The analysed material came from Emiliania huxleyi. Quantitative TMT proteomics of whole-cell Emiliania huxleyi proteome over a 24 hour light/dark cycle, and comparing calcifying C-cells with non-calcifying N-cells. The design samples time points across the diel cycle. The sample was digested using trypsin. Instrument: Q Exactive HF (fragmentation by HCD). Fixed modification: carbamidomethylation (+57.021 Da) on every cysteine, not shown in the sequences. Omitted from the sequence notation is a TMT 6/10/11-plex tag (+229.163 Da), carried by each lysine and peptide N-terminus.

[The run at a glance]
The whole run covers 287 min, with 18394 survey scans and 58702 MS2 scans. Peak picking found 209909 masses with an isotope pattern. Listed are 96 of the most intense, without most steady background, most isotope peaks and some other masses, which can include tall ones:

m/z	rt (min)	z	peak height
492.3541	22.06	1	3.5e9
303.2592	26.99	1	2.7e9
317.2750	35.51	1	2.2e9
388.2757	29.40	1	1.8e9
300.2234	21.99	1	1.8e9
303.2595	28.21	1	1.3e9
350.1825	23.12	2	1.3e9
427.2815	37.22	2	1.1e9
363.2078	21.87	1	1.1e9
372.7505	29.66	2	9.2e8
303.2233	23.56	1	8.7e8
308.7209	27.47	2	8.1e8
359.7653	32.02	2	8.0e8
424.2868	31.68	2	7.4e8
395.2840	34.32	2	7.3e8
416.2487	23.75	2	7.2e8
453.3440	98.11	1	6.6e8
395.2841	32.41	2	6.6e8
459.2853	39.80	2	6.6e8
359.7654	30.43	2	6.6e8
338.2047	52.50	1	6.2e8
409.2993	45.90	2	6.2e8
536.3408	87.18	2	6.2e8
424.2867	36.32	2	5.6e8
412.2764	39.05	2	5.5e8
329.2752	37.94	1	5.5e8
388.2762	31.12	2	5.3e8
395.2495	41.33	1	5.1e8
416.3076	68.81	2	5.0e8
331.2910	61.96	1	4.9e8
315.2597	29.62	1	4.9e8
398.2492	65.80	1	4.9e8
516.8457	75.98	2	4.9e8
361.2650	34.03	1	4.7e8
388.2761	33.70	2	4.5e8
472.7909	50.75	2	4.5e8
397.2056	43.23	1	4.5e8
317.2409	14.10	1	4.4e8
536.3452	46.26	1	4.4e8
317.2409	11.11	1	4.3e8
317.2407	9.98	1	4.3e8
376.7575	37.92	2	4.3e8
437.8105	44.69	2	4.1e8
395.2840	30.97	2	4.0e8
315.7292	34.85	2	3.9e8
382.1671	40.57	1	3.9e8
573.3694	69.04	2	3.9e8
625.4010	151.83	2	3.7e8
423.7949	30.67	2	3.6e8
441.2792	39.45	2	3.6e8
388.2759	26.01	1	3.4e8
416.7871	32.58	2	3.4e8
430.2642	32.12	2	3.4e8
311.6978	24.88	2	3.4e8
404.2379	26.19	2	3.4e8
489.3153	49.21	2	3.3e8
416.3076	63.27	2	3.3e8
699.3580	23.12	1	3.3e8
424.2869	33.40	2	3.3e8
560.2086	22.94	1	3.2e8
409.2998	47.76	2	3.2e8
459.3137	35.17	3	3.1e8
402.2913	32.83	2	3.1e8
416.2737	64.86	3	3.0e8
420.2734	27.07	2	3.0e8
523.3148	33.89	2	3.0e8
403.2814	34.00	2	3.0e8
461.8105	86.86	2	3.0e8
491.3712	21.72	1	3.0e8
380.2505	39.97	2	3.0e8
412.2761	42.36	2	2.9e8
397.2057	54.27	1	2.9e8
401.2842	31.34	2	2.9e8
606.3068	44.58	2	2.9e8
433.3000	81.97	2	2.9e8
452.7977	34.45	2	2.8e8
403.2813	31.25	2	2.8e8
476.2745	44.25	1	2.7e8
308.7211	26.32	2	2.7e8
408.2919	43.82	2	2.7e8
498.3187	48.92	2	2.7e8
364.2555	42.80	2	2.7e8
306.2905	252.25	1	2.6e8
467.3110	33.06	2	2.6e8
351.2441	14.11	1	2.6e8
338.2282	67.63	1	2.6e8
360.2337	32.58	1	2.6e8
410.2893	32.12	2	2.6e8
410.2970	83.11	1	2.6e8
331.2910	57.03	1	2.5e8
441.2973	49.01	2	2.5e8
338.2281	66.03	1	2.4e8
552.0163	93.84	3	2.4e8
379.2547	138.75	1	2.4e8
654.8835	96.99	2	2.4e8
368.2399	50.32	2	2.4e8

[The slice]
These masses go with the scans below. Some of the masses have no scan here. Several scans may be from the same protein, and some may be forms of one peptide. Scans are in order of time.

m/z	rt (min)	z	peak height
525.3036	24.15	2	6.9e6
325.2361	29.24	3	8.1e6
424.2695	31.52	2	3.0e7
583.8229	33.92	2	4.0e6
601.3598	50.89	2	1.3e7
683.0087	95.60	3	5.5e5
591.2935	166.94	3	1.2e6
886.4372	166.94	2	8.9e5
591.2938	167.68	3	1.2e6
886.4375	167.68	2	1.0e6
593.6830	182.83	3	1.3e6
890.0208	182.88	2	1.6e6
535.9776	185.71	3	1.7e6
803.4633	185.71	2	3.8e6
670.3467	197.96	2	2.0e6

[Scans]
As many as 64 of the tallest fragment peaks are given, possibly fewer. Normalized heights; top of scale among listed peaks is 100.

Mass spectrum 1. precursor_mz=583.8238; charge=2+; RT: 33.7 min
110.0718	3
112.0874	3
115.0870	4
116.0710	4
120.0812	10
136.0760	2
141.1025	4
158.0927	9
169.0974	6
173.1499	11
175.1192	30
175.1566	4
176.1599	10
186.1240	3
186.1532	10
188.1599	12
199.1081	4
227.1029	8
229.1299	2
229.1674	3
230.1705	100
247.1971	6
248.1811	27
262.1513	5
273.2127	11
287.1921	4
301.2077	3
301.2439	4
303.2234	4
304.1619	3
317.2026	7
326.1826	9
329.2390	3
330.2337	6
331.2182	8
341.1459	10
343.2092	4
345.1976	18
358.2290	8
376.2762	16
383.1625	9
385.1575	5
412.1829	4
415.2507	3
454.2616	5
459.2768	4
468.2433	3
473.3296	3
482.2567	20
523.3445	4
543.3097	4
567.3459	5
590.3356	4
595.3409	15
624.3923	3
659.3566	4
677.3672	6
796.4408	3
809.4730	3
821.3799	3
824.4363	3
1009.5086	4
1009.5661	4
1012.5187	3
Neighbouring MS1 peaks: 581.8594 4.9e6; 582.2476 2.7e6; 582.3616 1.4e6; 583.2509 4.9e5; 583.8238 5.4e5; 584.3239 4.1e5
Top candidate: TTGTSFPAR (prob. 99%)
Protein: ATP-dependent metalloprotease FtsH (EMIHUDRAFT_427625, R1BZN1)
Annotation:
110.0718	3	unknown
112.0874	3	Imm-R-NH3
115.0870	4	unknown
116.0710	4	unknown
120.0812	10	Imm-F
136.0760	2	unknown
141.1025	4	unknown
158.0927	9	y1-NH3
169.0974	6	unknown
173.1499	11	unknown
175.1192	30	y1
175.1566	4	unknown
176.1599	10	unknown
186.1240	3	unknown
186.1532	10	unknown
188.1599	12	unknown
199.1081	4	unknown
227.1029	8	unknown
229.1299	2	y2-NH3
229.1674	3	unknown
230.1705	100	tag ion
247.1971	6	unknown
248.1811	27	unknown
262.1513	5	unknown
273.2127	11	unknown
287.1921	4	unknown
301.2077	3	unknown
301.2439	4	unknown
303.2234	4	a1
304.1619	3	unknown
317.2026	7	unknown
326.1826	9	y3-NH3
329.2390	3	unknown
330.2337	6	unknown
331.2182	8	b1
341.1459	10	unknown
343.2092	4	y3
345.1976	18	unknown
358.2290	8	unknown
376.2762	16	unknown
383.1625	9	unknown
385.1575	5	unknown
412.1829	4	unknown
415.2507	3	unknown
454.2616	5	unknown
459.2768	4	unknown
468.2433	3	unknown
473.3296	3	unknown
482.2567	20	unknown
523.3445	4	unknown
543.3097	4	unknown
567.3459	5	unknown
590.3356	4	b4
595.3409	15	unknown
624.3923	3	unknown
659.3566	4	b5-H2O
677.3672	6	b5
796.4408	3	a6
809.4730	3	unknown
821.3799	3	unknown
824.4363	3	b6
1009.5086	4	unknown
1009.5661	4	unknown
1012.5187	3	unknown

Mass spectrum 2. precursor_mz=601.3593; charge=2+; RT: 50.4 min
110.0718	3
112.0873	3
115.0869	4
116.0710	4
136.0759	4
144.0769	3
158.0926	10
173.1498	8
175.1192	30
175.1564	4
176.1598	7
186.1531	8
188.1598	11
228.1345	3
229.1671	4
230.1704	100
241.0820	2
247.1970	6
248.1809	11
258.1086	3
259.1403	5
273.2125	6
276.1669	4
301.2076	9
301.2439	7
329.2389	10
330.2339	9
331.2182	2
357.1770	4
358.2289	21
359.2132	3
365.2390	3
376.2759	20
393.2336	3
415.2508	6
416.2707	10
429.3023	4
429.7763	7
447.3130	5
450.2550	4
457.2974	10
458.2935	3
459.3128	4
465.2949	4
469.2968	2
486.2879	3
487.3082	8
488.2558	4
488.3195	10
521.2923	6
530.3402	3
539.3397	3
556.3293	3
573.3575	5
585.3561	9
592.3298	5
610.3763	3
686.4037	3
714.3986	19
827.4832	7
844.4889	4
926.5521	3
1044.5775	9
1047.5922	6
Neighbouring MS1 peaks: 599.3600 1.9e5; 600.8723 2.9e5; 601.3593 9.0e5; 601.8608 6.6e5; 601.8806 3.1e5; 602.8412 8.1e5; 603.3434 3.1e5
Top candidate: QVQEIVTR (prob. 99%)
Protein: ATP-dependent metalloprotease FtsH (EMIHUDRAFT_427625, R1BZN1)
Annotation:
110.0718	3	unknown
112.0873	3	Imm-R-NH3
115.0869	4	unknown
116.0710	4	unknown
136.0759	4	unknown
144.0769	3	unknown
158.0926	10	y1-NH3
173.1498	8	unknown
175.1192	30	y1
175.1564	4	unknown
176.1598	7	unknown
186.1531	8	unknown
188.1598	11	unknown
228.1345	3	unknown
229.1671	4	unknown
230.1704	100	tag ion
241.0820	2	unknown
247.1970	6	unknown
248.1809	11	unknown
258.1086	3	unknown
259.1403	5	y2-NH3
273.2125	6	unknown
276.1669	4	y2
301.2076	9	unknown
301.2439	7	unknown
329.2389	10	unknown
330.2339	9	a1
331.2182	2	unknown
357.1770	4	int(VQE)
358.2289	21	b1
359.2132	3	unknown
365.2390	3	unknown
376.2759	20	unknown
393.2336	3	unknown
415.2508	6	unknown
416.2707	10	unknown
429.3023	4	a2
429.7763	7	unknown
447.3130	5	unknown
450.2550	4	unknown
457.2974	10	b2
458.2935	3	unknown
459.3128	4	unknown
465.2949	4	unknown
469.2968	2	unknown
486.2879	3	unknown
487.3082	8	unknown
488.2558	4	unknown
488.3195	10	y4
521.2923	6	unknown
530.3402	3	unknown
539.3397	3	unknown
556.3293	3	unknown
573.3575	5	unknown
585.3561	9	b3
592.3298	5	unknown
610.3763	3	unknown
686.4037	3	a4
714.3986	19	b4
827.4832	7	b5
844.4889	4	y7
926.5521	3	b6
1044.5775	9	unknown
1047.5922	6	unknown

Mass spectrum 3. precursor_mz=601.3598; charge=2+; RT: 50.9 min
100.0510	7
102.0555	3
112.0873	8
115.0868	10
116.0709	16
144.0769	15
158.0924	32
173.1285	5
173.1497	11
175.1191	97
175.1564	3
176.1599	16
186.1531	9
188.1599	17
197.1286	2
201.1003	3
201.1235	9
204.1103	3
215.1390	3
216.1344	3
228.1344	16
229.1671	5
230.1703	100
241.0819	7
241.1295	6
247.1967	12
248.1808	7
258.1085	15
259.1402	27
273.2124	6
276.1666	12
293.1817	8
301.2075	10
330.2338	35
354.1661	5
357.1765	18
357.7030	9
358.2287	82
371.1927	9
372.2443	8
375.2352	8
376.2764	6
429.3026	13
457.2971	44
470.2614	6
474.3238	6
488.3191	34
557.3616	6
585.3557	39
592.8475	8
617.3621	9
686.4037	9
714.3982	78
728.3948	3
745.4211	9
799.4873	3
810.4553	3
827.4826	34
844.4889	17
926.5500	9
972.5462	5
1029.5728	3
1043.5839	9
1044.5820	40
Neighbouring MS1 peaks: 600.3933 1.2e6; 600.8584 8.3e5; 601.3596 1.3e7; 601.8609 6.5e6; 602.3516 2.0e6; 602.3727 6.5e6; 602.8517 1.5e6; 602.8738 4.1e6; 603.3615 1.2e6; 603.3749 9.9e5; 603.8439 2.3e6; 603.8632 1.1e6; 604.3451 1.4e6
Same precursor as scan 2. Recurring here: that scan's b3, b4, b5, b6, y1, y2, y4 and y7.
Top candidate: QVQEIVTR (prob. 99%)
Protein: ATP-dependent metalloprotease FtsH (EMIHUDRAFT_427625, R1BZN1)
Annotation:
100.0510	7	unknown
102.0555	3	Imm-E
112.0873	8	Imm-R-NH3
115.0868	10	unknown
116.0709	16	unknown
144.0769	15	unknown
158.0924	32	y1-NH3
173.1285	5	int(VT-CO)
173.1497	11	unknown
175.1191	97	y1
175.1564	3	unknown
176.1599	16	unknown
186.1531	9	unknown
188.1599	17	unknown
197.1286	2	unknown
201.1003	3	unknown
201.1235	9	int(VT)
204.1103	3	unknown
215.1390	3	unknown
216.1344	3	unknown
228.1344	16	int(VQ)
229.1671	5	unknown
230.1703	100	tag ion
241.0819	7	unknown
241.1295	6	unknown
247.1967	12	unknown
248.1808	7	unknown
258.1085	15	int(QE)
259.1402	27	y2-NH3
273.2124	6	unknown
276.1666	12	y2
293.1817	8	unknown
301.2075	10	unknown
330.2338	35	a1
354.1661	5	unknown
357.1765	18	int(VQE)
357.7030	9	unknown
358.2287	82	b1
371.1927	9	int(QEI)
372.2443	8	unknown
375.2352	8	y3
376.2764	6	unknown
429.3026	13	a2
457.2971	44	b2
470.2614	6	int(VQEI)
474.3238	6	unknown
488.3191	34	y4
557.3616	6	a3
585.3557	39	b3
592.8475	8	parent-NH3(2+)
617.3621	9	y5
686.4037	9	a4
714.3982	78	b4
728.3948	3	y6-NH3
745.4211	9	y6
799.4873	3	a5
810.4553	3	b5-NH3
827.4826	34	b5
844.4889	17	y7
926.5500	9	b6
972.5462	5	unknown
1029.5728	3	unknown
1043.5839	9	unknown
1044.5820	40	unknown

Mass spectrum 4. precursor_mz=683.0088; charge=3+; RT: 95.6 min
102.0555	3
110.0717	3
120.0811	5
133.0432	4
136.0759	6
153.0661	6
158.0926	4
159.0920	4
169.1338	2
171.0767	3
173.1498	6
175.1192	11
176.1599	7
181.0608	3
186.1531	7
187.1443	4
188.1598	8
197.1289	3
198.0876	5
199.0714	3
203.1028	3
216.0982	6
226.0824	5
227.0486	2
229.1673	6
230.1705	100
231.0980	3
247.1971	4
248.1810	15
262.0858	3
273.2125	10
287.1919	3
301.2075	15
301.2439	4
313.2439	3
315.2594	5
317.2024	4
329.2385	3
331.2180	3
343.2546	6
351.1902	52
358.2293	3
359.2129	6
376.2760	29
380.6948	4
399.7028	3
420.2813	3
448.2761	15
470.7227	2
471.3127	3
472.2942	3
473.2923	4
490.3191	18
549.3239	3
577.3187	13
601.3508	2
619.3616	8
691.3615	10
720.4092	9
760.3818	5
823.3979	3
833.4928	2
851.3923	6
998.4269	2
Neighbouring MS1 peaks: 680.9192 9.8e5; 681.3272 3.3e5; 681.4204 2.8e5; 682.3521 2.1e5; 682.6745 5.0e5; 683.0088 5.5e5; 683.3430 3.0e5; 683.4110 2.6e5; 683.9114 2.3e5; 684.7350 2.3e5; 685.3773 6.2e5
Top candidate: AFENCM(ox)NTLTENK isolated at M+1 (prob. 99%)
Protein: ATP-dependent metalloprotease FtsH (EMIHUDRAFT_427625, R1BZN1)
Annotation:
102.0555	3	Imm-E
110.0717	3	unknown
120.0811	5	Imm-F
133.0432	4	Imm-C(cam)
136.0759	6	unknown
153.0661	6	unknown
158.0926	4	unknown
159.0920	4	unknown
169.1338	2	unknown
171.0767	3	unknown
173.1498	6	unknown
175.1192	11	unknown
176.1599	7	unknown
181.0608	3	unknown
186.1531	7	unknown
187.1443	4	unknown
188.1598	8	unknown
197.1289	3	unknown
198.0876	5	unknown
199.0714	3	unknown
203.1028	3	unknown
216.0982	6	unknown
226.0824	5	unknown
227.0486	2	unknown
229.1673	6	unknown
230.1705	100	tag ion
231.0980	3	unknown
247.1971	4	unknown
248.1810	15	unknown
262.0858	3	unknown
273.2125	10	a1
287.1919	3	unknown
301.2075	15	b1
301.2439	4	unknown
313.2439	3	unknown
315.2594	5	unknown
317.2024	4	unknown
329.2385	3	unknown
331.2180	3	unknown
343.2546	6	unknown
351.1902	52	unknown
358.2293	3	unknown
359.2129	6	unknown
376.2760	29	y1
380.6948	4	unknown
399.7028	3	unknown
420.2813	3	a2
448.2761	15	b2
470.7227	2	unknown
471.3127	3	unknown
472.2942	3	unknown
473.2923	4	y2-NH3
490.3191	18	y2
549.3239	3	a3
577.3187	13	b3
601.3508	2	y3-H2O
619.3616	8	y3
691.3615	10	b4
720.4092	9	y4
760.3818	5	unknown
823.3979	3	a5
833.4928	2	y5
851.3923	6	b5
998.4269	2	b6

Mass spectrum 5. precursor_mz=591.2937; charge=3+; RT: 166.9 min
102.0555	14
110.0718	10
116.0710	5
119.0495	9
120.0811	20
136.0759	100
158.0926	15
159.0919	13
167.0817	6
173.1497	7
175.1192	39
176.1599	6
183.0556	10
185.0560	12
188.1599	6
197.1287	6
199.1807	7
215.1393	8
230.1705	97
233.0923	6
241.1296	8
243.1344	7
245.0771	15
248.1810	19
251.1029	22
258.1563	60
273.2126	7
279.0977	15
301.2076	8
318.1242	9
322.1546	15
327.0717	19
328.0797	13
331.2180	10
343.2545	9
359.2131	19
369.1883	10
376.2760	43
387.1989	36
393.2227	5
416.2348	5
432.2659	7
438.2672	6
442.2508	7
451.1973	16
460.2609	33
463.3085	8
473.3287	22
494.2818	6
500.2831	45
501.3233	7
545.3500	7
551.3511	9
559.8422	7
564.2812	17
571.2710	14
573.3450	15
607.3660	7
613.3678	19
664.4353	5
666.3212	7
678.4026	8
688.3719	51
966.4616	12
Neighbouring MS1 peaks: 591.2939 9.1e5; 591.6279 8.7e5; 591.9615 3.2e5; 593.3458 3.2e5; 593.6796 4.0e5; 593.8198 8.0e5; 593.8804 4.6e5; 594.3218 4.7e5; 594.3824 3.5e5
Top candidate: ETIDYDELLEM(ox)R (prob. 99%)
Protein: ATP-dependent metalloprotease FtsH (EMIHUDRAFT_427625, R1BZN1)
Annotation:
102.0555	14	Imm-E
110.0718	10	unknown
116.0710	5	unknown
119.0495	9	unknown
120.0811	20	unknown
136.0759	100	Imm-Y
158.0926	15	y1-NH3
159.0919	13	unknown
167.0817	6	unknown
173.1497	7	unknown
175.1192	39	y1
176.1599	6	unknown
183.0556	10	unknown
185.0560	12	unknown
188.1599	6	unknown
197.1287	6	unknown
199.1807	7	unknown
215.1393	8	unknown
230.1705	97	tag ion
233.0923	6	unknown
241.1296	8	unknown
243.1344	7	unknown
245.0771	15	unknown
248.1810	19	unknown
251.1029	22	unknown
258.1563	60	y2-CH4SO
273.2126	7	unknown
279.0977	15	unknown
301.2076	8	unknown
318.1242	9	unknown
322.1546	15	y2
327.0717	19	unknown
328.0797	13	unknown
331.2180	10	a1
343.2545	9	unknown
359.2131	19	b1
369.1883	10	unknown
376.2760	43	unknown
387.1989	36	y3-CH4SO
393.2227	5	unknown
416.2348	5	unknown
432.2659	7	a2
438.2672	6	unknown
442.2508	7	b2-H2O
451.1973	16	y3
460.2609	33	b2
463.3085	8	unknown
473.3287	22	unknown
494.2818	6	unknown
500.2831	45	y4-CH4SO
501.3233	7	unknown
545.3500	7	a3
551.3511	9	unknown
559.8422	7	unknown
564.2812	17	y4
571.2710	14	unknown
573.3450	15	b3
607.3660	7	unknown
613.3678	19	y5-CH4SO
664.4353	5	unknown
666.3212	7	unknown
678.4026	8	unknown
688.3719	51	b4
966.4616	12	b6

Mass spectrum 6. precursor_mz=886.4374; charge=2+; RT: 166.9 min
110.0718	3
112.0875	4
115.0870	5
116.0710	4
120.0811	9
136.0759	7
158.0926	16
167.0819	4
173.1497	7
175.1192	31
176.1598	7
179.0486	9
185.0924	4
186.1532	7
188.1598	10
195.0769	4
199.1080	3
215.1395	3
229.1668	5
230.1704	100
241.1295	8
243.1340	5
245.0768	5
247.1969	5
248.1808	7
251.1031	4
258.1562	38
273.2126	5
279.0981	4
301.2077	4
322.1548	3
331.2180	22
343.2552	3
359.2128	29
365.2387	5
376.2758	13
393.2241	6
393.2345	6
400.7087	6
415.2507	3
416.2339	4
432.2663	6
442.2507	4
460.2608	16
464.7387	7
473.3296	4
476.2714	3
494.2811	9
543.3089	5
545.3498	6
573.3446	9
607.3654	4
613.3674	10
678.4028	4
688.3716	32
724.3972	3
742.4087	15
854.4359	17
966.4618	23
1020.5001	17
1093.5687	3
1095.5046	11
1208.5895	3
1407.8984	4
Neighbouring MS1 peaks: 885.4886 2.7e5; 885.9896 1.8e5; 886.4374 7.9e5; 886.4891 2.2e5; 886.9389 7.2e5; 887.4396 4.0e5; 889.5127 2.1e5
Same neutral mass as scan 5, at another charge and at about the same time. Recurring here: that scan's b1, b2, b3, b4, b6, y1 and y2.
Top candidate: ETIDYDELLEM(ox)R (prob. 99%)
Protein: ATP-dependent metalloprotease FtsH (EMIHUDRAFT_427625, R1BZN1)
Annotation:
110.0718	3	unknown
112.0875	4	Imm-R-NH3
115.0870	5	unknown
116.0710	4	unknown
120.0811	9	unknown
136.0759	7	Imm-Y
158.0926	16	y1-NH3
167.0819	4	unknown
173.1497	7	unknown
175.1192	31	y1
176.1598	7	unknown
179.0486	9	unknown
185.0924	4	unknown
186.1532	7	unknown
188.1598	10	unknown
195.0769	4	unknown
199.1080	3	unknown
215.1395	3	unknown
229.1668	5	unknown
230.1704	100	tag ion
241.1295	8	unknown
243.1340	5	unknown
245.0768	5	unknown
247.1969	5	unknown
248.1808	7	unknown
251.1031	4	unknown
258.1562	38	y2-CH4SO
273.2126	5	unknown
279.0981	4	unknown
301.2077	4	unknown
322.1548	3	y2
331.2180	22	a1
343.2552	3	unknown
359.2128	29	b1
365.2387	5	unknown
376.2758	13	unknown
393.2241	6	unknown
393.2345	6	unknown
400.7087	6	unknown
415.2507	3	unknown
416.2339	4	unknown
432.2663	6	a2
442.2507	4	b2-H2O
460.2608	16	b2
464.7387	7	unknown
473.3296	4	unknown
476.2714	3	unknown
494.2811	9	unknown
543.3089	5	unknown
545.3498	6	a3
573.3446	9	b3
607.3654	4	unknown
613.3674	10	y5-CH4SO
678.4028	4	unknown
688.3716	32	b4
724.3972	3	unknown
742.4087	15	y6-CH4SO
854.4359	17	parent-CH4SO(2+)
966.4618	23	b6
1020.5001	17	y8-CH4SO
1093.5687	3	unknown
1095.5046	11	b7
1208.5895	3	b8
1407.8984	4	unknown

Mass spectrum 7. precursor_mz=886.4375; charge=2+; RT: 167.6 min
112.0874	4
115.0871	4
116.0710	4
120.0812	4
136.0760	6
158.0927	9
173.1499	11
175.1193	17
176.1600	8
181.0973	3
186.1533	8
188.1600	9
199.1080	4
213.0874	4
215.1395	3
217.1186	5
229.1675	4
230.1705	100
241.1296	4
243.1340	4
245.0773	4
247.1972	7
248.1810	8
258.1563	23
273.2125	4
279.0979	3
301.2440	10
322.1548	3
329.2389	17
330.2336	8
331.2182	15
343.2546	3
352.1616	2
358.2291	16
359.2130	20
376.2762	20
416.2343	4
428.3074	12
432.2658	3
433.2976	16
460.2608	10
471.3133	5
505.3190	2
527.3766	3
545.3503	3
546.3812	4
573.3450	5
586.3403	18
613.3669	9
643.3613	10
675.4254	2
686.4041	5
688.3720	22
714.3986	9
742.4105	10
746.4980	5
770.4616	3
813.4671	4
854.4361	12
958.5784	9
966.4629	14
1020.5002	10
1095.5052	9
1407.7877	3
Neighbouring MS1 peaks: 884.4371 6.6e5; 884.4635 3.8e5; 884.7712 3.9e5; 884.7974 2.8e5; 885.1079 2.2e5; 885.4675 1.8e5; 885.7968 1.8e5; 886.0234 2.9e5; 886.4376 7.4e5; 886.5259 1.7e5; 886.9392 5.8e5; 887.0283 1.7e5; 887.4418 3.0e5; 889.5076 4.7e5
The same precursor as scan 6. The peaks in common include scan 6's b1, b2, b3, b4, b6, b7, y1 and y2.
Top candidate: ETIDYDELLEM(ox)R (prob. 99%)
Protein: ATP-dependent metalloprotease FtsH (EMIHUDRAFT_427625, R1BZN1)
Annotation:
112.0874	4	Imm-R-NH3
115.0871	4	unknown
116.0710	4	unknown
120.0812	4	unknown
136.0760	6	Imm-Y
158.0927	9	y1-NH3
173.1499	11	unknown
175.1193	17	y1
176.1600	8	unknown
181.0973	3	unknown
186.1533	8	unknown
188.1600	9	unknown
199.1080	4	unknown
213.0874	4	unknown
215.1395	3	unknown
217.1186	5	unknown
229.1675	4	unknown
230.1705	100	tag ion
241.1296	4	unknown
243.1340	4	unknown
245.0773	4	unknown
247.1972	7	unknown
248.1810	8	unknown
258.1563	23	y2-CH4SO
273.2125	4	unknown
279.0979	3	unknown
301.2440	10	unknown
322.1548	3	y2
329.2389	17	unknown
330.2336	8	unknown
331.2182	15	a1
343.2546	3	unknown
352.1616	2	unknown
358.2291	16	unknown
359.2130	20	b1
376.2762	20	unknown
416.2343	4	unknown
428.3074	12	unknown
432.2658	3	a2
433.2976	16	unknown
460.2608	10	b2
471.3133	5	unknown
505.3190	2	unknown
527.3766	3	unknown
545.3503	3	a3
546.3812	4	unknown
573.3450	5	b3
586.3403	18	unknown
613.3669	9	y5-CH4SO
643.3613	10	unknown
675.4254	2	unknown
686.4041	5	unknown
688.3720	22	b4
714.3986	9	unknown
742.4105	10	y6-CH4SO
746.4980	5	unknown
770.4616	3	unknown
813.4671	4	unknown
854.4361	12	parent-CH4SO(2+)
958.5784	9	unknown
966.4629	14	b6
1020.5002	10	y8-CH4SO
1095.5052	9	b7
1407.7877	3	unknown

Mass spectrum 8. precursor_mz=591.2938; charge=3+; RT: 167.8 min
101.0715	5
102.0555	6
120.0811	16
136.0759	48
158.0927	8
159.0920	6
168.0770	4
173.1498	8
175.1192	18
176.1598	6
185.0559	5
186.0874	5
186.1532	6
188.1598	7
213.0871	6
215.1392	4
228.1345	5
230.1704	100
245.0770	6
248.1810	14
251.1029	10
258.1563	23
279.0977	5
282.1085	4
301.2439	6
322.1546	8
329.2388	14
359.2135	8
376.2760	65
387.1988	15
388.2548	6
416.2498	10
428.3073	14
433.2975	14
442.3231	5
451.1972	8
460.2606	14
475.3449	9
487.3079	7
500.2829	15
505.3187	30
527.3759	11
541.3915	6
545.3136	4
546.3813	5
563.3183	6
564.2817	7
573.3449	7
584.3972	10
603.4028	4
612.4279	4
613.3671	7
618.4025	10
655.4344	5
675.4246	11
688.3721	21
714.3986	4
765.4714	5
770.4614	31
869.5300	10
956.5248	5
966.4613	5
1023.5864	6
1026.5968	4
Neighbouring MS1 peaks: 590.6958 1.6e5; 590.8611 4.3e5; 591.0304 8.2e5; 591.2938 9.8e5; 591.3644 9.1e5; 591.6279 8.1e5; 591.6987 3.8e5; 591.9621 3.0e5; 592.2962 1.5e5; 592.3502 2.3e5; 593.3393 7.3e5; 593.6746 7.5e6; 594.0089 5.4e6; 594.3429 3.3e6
The same precursor as scan 5. Shared peaks include that scan's b2, b3, b4, b6, y1, y2, y3 and y4.
Top candidate: ETIDYDELLEM(ox)R (prob. 99%)
Protein: ATP-dependent metalloprotease FtsH (EMIHUDRAFT_427625, R1BZN1)
Annotation:
101.0715	5	unknown
102.0555	6	Imm-E
120.0811	16	unknown
136.0759	48	Imm-Y
158.0927	8	y1-NH3
159.0920	6	unknown
168.0770	4	unknown
173.1498	8	unknown
175.1192	18	y1
176.1598	6	unknown
185.0559	5	unknown
186.0874	5	unknown
186.1532	6	unknown
188.1598	7	unknown
213.0871	6	unknown
215.1392	4	unknown
228.1345	5	unknown
230.1704	100	tag ion
245.0770	6	unknown
248.1810	14	unknown
251.1029	10	unknown
258.1563	23	y2-CH4SO
279.0977	5	unknown
282.1085	4	unknown
301.2439	6	unknown
322.1546	8	y2
329.2388	14	unknown
359.2135	8	b1
376.2760	65	unknown
387.1988	15	y3-CH4SO
388.2548	6	unknown
416.2498	10	unknown
428.3073	14	unknown
433.2975	14	unknown
442.3231	5	unknown
451.1972	8	y3
460.2606	14	b2
475.3449	9	unknown
487.3079	7	unknown
500.2829	15	y4-CH4SO
505.3187	30	unknown
527.3759	11	unknown
541.3915	6	unknown
545.3136	4	unknown
546.3813	5	unknown
563.3183	6	unknown
564.2817	7	y4
573.3449	7	b3
584.3972	10	unknown
603.4028	4	unknown
612.4279	4	unknown
613.3671	7	y5-CH4SO
618.4025	10	unknown
655.4344	5	unknown
675.4246	11	unknown
688.3721	21	b4
714.3986	4	unknown
765.4714	5	unknown
770.4614	31	unknown
869.5300	10	unknown
956.5248	5	unknown
966.4613	5	b6
1023.5864	6	unknown
1026.5968	4	unknown

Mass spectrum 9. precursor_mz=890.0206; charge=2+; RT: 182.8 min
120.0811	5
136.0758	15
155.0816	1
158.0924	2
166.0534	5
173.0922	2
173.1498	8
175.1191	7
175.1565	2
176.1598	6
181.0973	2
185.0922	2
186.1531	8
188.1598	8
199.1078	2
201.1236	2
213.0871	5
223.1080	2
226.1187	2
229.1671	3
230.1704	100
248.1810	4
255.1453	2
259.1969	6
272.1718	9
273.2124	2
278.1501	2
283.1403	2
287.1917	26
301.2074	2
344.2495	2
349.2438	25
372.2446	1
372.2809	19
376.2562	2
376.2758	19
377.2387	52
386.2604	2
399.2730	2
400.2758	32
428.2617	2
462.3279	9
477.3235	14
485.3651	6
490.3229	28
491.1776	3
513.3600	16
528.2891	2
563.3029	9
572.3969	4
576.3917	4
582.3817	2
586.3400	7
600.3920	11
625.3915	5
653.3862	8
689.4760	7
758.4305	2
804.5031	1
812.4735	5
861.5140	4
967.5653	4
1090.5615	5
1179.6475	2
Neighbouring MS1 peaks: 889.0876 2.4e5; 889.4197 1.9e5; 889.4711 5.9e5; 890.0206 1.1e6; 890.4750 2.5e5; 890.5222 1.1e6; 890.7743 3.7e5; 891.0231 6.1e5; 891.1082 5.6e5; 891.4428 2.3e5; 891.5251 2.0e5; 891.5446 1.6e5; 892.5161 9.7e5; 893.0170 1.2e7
Top candidate: GLLSPDYDLVTK (prob. 99%)
Protein: ATP-dependent metalloprotease FtsH (EMIHUDRAFT_427625, R1BZN1)
Annotation:
120.0811	5	unknown
136.0758	15	Imm-Y
155.0816	1	unknown
158.0924	2	unknown
166.0534	5	unknown
173.0922	2	unknown
173.1498	8	unknown
175.1191	7	unknown
175.1565	2	unknown
176.1598	6	unknown
181.0973	2	unknown
185.0922	2	unknown
186.1531	8	unknown
188.1598	8	unknown
199.1078	2	unknown
201.1236	2	unknown
213.0871	5	unknown
223.1080	2	unknown
226.1187	2	unknown
229.1671	3	unknown
230.1704	100	tag ion
248.1810	4	unknown
255.1453	2	unknown
259.1969	6	a1
272.1718	9	unknown
273.2124	2	unknown
278.1501	2	unknown
283.1403	2	unknown
287.1917	26	b1
301.2074	2	unknown
344.2495	2	unknown
349.2438	25	unknown
372.2446	1	unknown
372.2809	19	a2
376.2562	2	unknown
376.2758	19	y1
377.2387	52	unknown
386.2604	2	unknown
399.2730	2	unknown
400.2758	32	b2
428.2617	2	unknown
462.3279	9	unknown
477.3235	14	y2
485.3651	6	a3
490.3229	28	unknown
491.1776	3	int(PDYD)
513.3600	16	b3
528.2891	2	unknown
563.3029	9	unknown
572.3969	4	a4
576.3917	4	y3
582.3817	2	b4-H2O
586.3400	7	unknown
600.3920	11	b4
625.3915	5	unknown
653.3862	8	unknown
689.4760	7	y4
758.4305	2	unknown
804.5031	1	y5
812.4735	5	b6
861.5140	4	unknown
967.5653	4	y6
1090.5615	5	b8
1179.6475	2	y8

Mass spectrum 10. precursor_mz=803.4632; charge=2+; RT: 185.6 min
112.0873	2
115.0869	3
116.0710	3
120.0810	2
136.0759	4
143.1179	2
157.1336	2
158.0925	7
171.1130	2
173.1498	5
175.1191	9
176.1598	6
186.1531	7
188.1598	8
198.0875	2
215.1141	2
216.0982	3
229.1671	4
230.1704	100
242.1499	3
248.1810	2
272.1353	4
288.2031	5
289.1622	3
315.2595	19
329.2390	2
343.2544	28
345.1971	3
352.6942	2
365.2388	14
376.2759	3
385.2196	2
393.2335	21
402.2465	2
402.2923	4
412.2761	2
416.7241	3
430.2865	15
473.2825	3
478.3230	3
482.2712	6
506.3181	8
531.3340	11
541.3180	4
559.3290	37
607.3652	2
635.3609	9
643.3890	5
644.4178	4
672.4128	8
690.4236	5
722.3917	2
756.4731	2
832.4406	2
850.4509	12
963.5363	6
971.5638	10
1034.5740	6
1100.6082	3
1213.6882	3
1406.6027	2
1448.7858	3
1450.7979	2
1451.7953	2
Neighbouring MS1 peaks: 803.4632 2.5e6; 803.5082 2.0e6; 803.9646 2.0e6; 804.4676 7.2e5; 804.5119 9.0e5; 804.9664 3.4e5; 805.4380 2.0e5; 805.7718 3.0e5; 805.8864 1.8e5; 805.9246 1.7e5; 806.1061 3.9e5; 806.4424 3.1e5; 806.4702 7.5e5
Top candidate: YLESQLAVALGGR (prob. 99%)
Protein: ATP-dependent metalloprotease FtsH (EMIHUDRAFT_427625, R1BZN1)
Annotation:
112.0873	2	Imm-R-NH3
115.0869	3	unknown
116.0710	3	unknown
120.0810	2	unknown
136.0759	4	Imm-Y
143.1179	2	unknown
157.1336	2	unknown
158.0925	7	y1-NH3
171.1130	2	unknown
173.1498	5	unknown
175.1191	9	y1
176.1598	6	unknown
186.1531	7	unknown
188.1598	8	unknown
198.0875	2	unknown
215.1141	2	y2-NH3
216.0982	3	unknown
229.1671	4	unknown
230.1704	100	tag ion
242.1499	3	int(AVA)
248.1810	2	unknown
272.1353	4	y3-NH3
288.2031	5	unknown
289.1622	3	y3
315.2595	19	unknown
329.2390	2	unknown
343.2544	28	unknown
345.1971	3	unknown
352.6942	2	unknown
365.2388	14	a1
376.2759	3	unknown
385.2196	2	y4-NH3
393.2335	21	b1
402.2465	2	y4
402.2923	4	unknown
412.2761	2	unknown
416.7241	3	unknown
430.2865	15	unknown
473.2825	3	y5
478.3230	3	a2
482.2712	6	unknown
506.3181	8	b2
531.3340	11	unknown
541.3180	4	unknown
559.3290	37	unknown
607.3652	2	a3
635.3609	9	b3
643.3890	5	y7
644.4178	4	unknown
672.4128	8	unknown
690.4236	5	unknown
722.3917	2	b4
756.4731	2	y8
832.4406	2	b5-H2O
850.4509	12	b5
963.5363	6	b6
971.5638	10	y10
1034.5740	6	b7
1100.6082	3	y11
1213.6882	3	y12
1406.6027	2	unknown
1448.7858	3	unknown
1450.7979	2	unknown
1451.7953	2	unknown

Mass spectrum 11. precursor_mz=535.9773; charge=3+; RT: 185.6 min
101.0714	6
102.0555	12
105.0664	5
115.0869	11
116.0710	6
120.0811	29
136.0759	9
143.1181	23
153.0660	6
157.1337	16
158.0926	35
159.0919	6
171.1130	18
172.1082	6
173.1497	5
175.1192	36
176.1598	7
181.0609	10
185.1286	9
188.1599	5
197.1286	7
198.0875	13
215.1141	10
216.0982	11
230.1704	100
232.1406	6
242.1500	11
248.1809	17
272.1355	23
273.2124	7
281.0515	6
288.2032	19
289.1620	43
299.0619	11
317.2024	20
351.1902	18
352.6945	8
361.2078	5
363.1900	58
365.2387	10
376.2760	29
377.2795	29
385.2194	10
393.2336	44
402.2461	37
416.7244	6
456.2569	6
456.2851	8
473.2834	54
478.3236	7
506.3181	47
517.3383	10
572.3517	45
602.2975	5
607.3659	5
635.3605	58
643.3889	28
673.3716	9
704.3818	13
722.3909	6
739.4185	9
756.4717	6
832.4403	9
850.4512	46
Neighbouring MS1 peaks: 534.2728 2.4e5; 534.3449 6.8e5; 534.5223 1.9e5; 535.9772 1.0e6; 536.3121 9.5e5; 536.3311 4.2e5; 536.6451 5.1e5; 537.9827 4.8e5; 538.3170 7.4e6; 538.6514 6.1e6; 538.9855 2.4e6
Same neutral mass as scan 10, at another charge and at about the same time. Recurring here: scan 10's b4, b5, y1, y3, y4, y5, y7 and y8.
Top candidate: YLESQLAVALGGR (prob. 99%)
Protein: ATP-dependent metalloprotease FtsH (EMIHUDRAFT_427625, R1BZN1)
Annotation:
101.0714	6	Imm-Q
102.0555	12	Imm-E
105.0664	5	unknown
115.0869	11	unknown
116.0710	6	unknown
120.0811	29	unknown
136.0759	9	Imm-Y
143.1181	23	int(AV-CO)
153.0660	6	unknown
157.1337	16	int(LA-CO)
158.0926	35	y1-NH3
159.0919	6	unknown
171.1130	18	int(AV)
172.1082	6	unknown
173.1497	5	unknown
175.1192	36	y1
176.1598	7	unknown
181.0609	10	unknown
185.1286	9	int(LA)
188.1599	5	unknown
197.1286	7	unknown
198.0875	13	int(SQ-H2O)
215.1141	10	y2-NH3
216.0982	11	int(SQ)
230.1704	100	tag ion
232.1406	6	y2
242.1500	11	int(QL)
248.1809	17	unknown
272.1355	23	y3-NH3
273.2124	7	unknown
281.0515	6	unknown
288.2032	19	unknown
289.1620	43	y3
299.0619	11	unknown
317.2024	20	unknown
351.1902	18	unknown
352.6945	8	unknown
361.2078	5	unknown
363.1900	58	unknown
365.2387	10	a1
376.2760	29	unknown
377.2795	29	unknown
385.2194	10	y4-NH3
393.2336	44	b1
402.2461	37	y4
416.7244	6	unknown
456.2569	6	y5-NH3
456.2851	8	unknown
473.2834	54	y5
478.3236	7	a2
506.3181	47	b2
517.3383	10	unknown
572.3517	45	y6
602.2975	5	unknown
607.3659	5	a3
635.3605	58	b3
643.3889	28	y7
673.3716	9	unknown
704.3818	13	b4-H2O
722.3909	6	b4
739.4185	9	unknown
756.4717	6	y8
832.4403	9	b5-H2O
850.4512	46	b5

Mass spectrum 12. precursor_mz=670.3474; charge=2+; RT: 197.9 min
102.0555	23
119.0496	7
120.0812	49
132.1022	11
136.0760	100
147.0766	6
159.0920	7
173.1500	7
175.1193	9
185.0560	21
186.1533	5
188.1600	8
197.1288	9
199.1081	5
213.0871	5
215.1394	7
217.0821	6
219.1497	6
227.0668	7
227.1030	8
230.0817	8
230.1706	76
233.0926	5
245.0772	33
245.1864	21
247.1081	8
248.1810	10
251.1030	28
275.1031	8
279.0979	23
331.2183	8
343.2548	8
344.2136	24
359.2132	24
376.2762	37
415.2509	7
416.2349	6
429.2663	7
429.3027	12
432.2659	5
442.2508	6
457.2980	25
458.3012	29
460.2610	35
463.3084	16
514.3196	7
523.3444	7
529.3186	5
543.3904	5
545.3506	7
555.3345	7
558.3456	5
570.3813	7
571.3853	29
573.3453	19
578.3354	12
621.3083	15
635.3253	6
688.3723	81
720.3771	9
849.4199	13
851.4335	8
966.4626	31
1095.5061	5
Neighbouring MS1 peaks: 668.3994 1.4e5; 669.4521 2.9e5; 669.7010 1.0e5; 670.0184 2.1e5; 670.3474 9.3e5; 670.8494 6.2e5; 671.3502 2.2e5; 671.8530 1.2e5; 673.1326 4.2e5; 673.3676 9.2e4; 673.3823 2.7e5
Against scan 5, this peptide measures about 432.18 Da lighter. Recurring here: that scan's b1, b2, b3, b4 and b6. Moved by the same mass: scan 5's y4 to 132.1022 (y1 here).
Top candidate: ETIDYDELL (prob. 99%)
Protein: ATP-dependent metalloprotease FtsH (EMIHUDRAFT_427625, R1BZN1)
Annotation:
102.0555	23	Imm-E
119.0496	7	unknown
120.0812	49	unknown
132.1022	11	y1
136.0760	100	Imm-Y
147.0766	6	unknown
159.0920	7	unknown
173.1500	7	unknown
175.1193	9	unknown
185.0560	21	unknown
186.1533	5	unknown
188.1600	8	unknown
197.1288	9	unknown
199.1081	5	unknown
213.0871	5	unknown
215.1394	7	unknown
217.0821	6	unknown
219.1497	6	unknown
227.0668	7	unknown
227.1030	8	unknown
230.0817	8	unknown
230.1706	76	tag ion
233.0926	5	unknown
245.0772	33	unknown
245.1864	21	y2
247.1081	8	unknown
248.1810	10	unknown
251.1030	28	unknown
275.1031	8	unknown
279.0979	23	unknown
331.2183	8	a1
343.2548	8	unknown
344.2136	24	unknown
359.2132	24	b1
376.2762	37	unknown
415.2509	7	unknown
416.2349	6	unknown
429.2663	7	unknown
429.3027	12	unknown
432.2659	5	a2
442.2508	6	b2-H2O
457.2980	25	unknown
458.3012	29	unknown
460.2610	35	b2
463.3084	16	unknown
514.3196	7	unknown
523.3444	7	unknown
529.3186	5	unknown
543.3904	5	unknown
545.3506	7	a3
555.3345	7	b3-H2O
558.3456	5	unknown
570.3813	7	unknown
571.3853	29	unknown
573.3453	19	b3
578.3354	12	unknown
621.3083	15	unknown
635.3253	6	unknown
688.3723	81	b4
720.3771	9	unknown
849.4199	13	unknown
851.4335	8	b5
966.4626	31	b6
1095.5061	5	b7

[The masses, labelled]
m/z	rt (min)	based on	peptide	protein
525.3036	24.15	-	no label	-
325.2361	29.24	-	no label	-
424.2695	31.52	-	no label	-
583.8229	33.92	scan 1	TTGTSFPAR	ATP-dependent metalloprotease FtsH (R1BZN1)
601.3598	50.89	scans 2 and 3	QVQEIVTR	ATP-dependent metalloprotease FtsH (R1BZN1)
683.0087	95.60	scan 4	AFENCM(ox)NTLTENK isolated at M+1	ATP-dependent metalloprotease FtsH (R1BZN1)
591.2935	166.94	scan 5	ETIDYDELLEM(ox)R	ATP-dependent metalloprotease FtsH (R1BZN1)
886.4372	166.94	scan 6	ETIDYDELLEM(ox)R	ATP-dependent metalloprotease FtsH (R1BZN1)
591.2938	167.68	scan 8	ETIDYDELLEM(ox)R	ATP-dependent metalloprotease FtsH (R1BZN1)
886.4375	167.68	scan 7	ETIDYDELLEM(ox)R	ATP-dependent metalloprotease FtsH (R1BZN1)
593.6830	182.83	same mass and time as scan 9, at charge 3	GLLSPDYDLVTK	ATP-dependent metalloprotease FtsH (R1BZN1)
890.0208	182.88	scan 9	GLLSPDYDLVTK	ATP-dependent metalloprotease FtsH (R1BZN1)
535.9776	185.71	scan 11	YLESQLAVALGGR	ATP-dependent metalloprotease FtsH (R1BZN1)
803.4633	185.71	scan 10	YLESQLAVALGGR	ATP-dependent metalloprotease FtsH (R1BZN1)
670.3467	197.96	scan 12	ETIDYDELL	ATP-dependent metalloprotease FtsH (R1BZN1)

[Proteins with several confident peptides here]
- Scans 1, 2, 3, 4, 5, 6, 7, 8, 9, 10, 11 and 12: 7 peptides of ATP-dependent metalloprotease FtsH (EMIHUDRAFT_427625, R1BZN1). These scans cover residues 447-455, 470-481, 514-526, 607-627 and 641-652 of its 669 residues.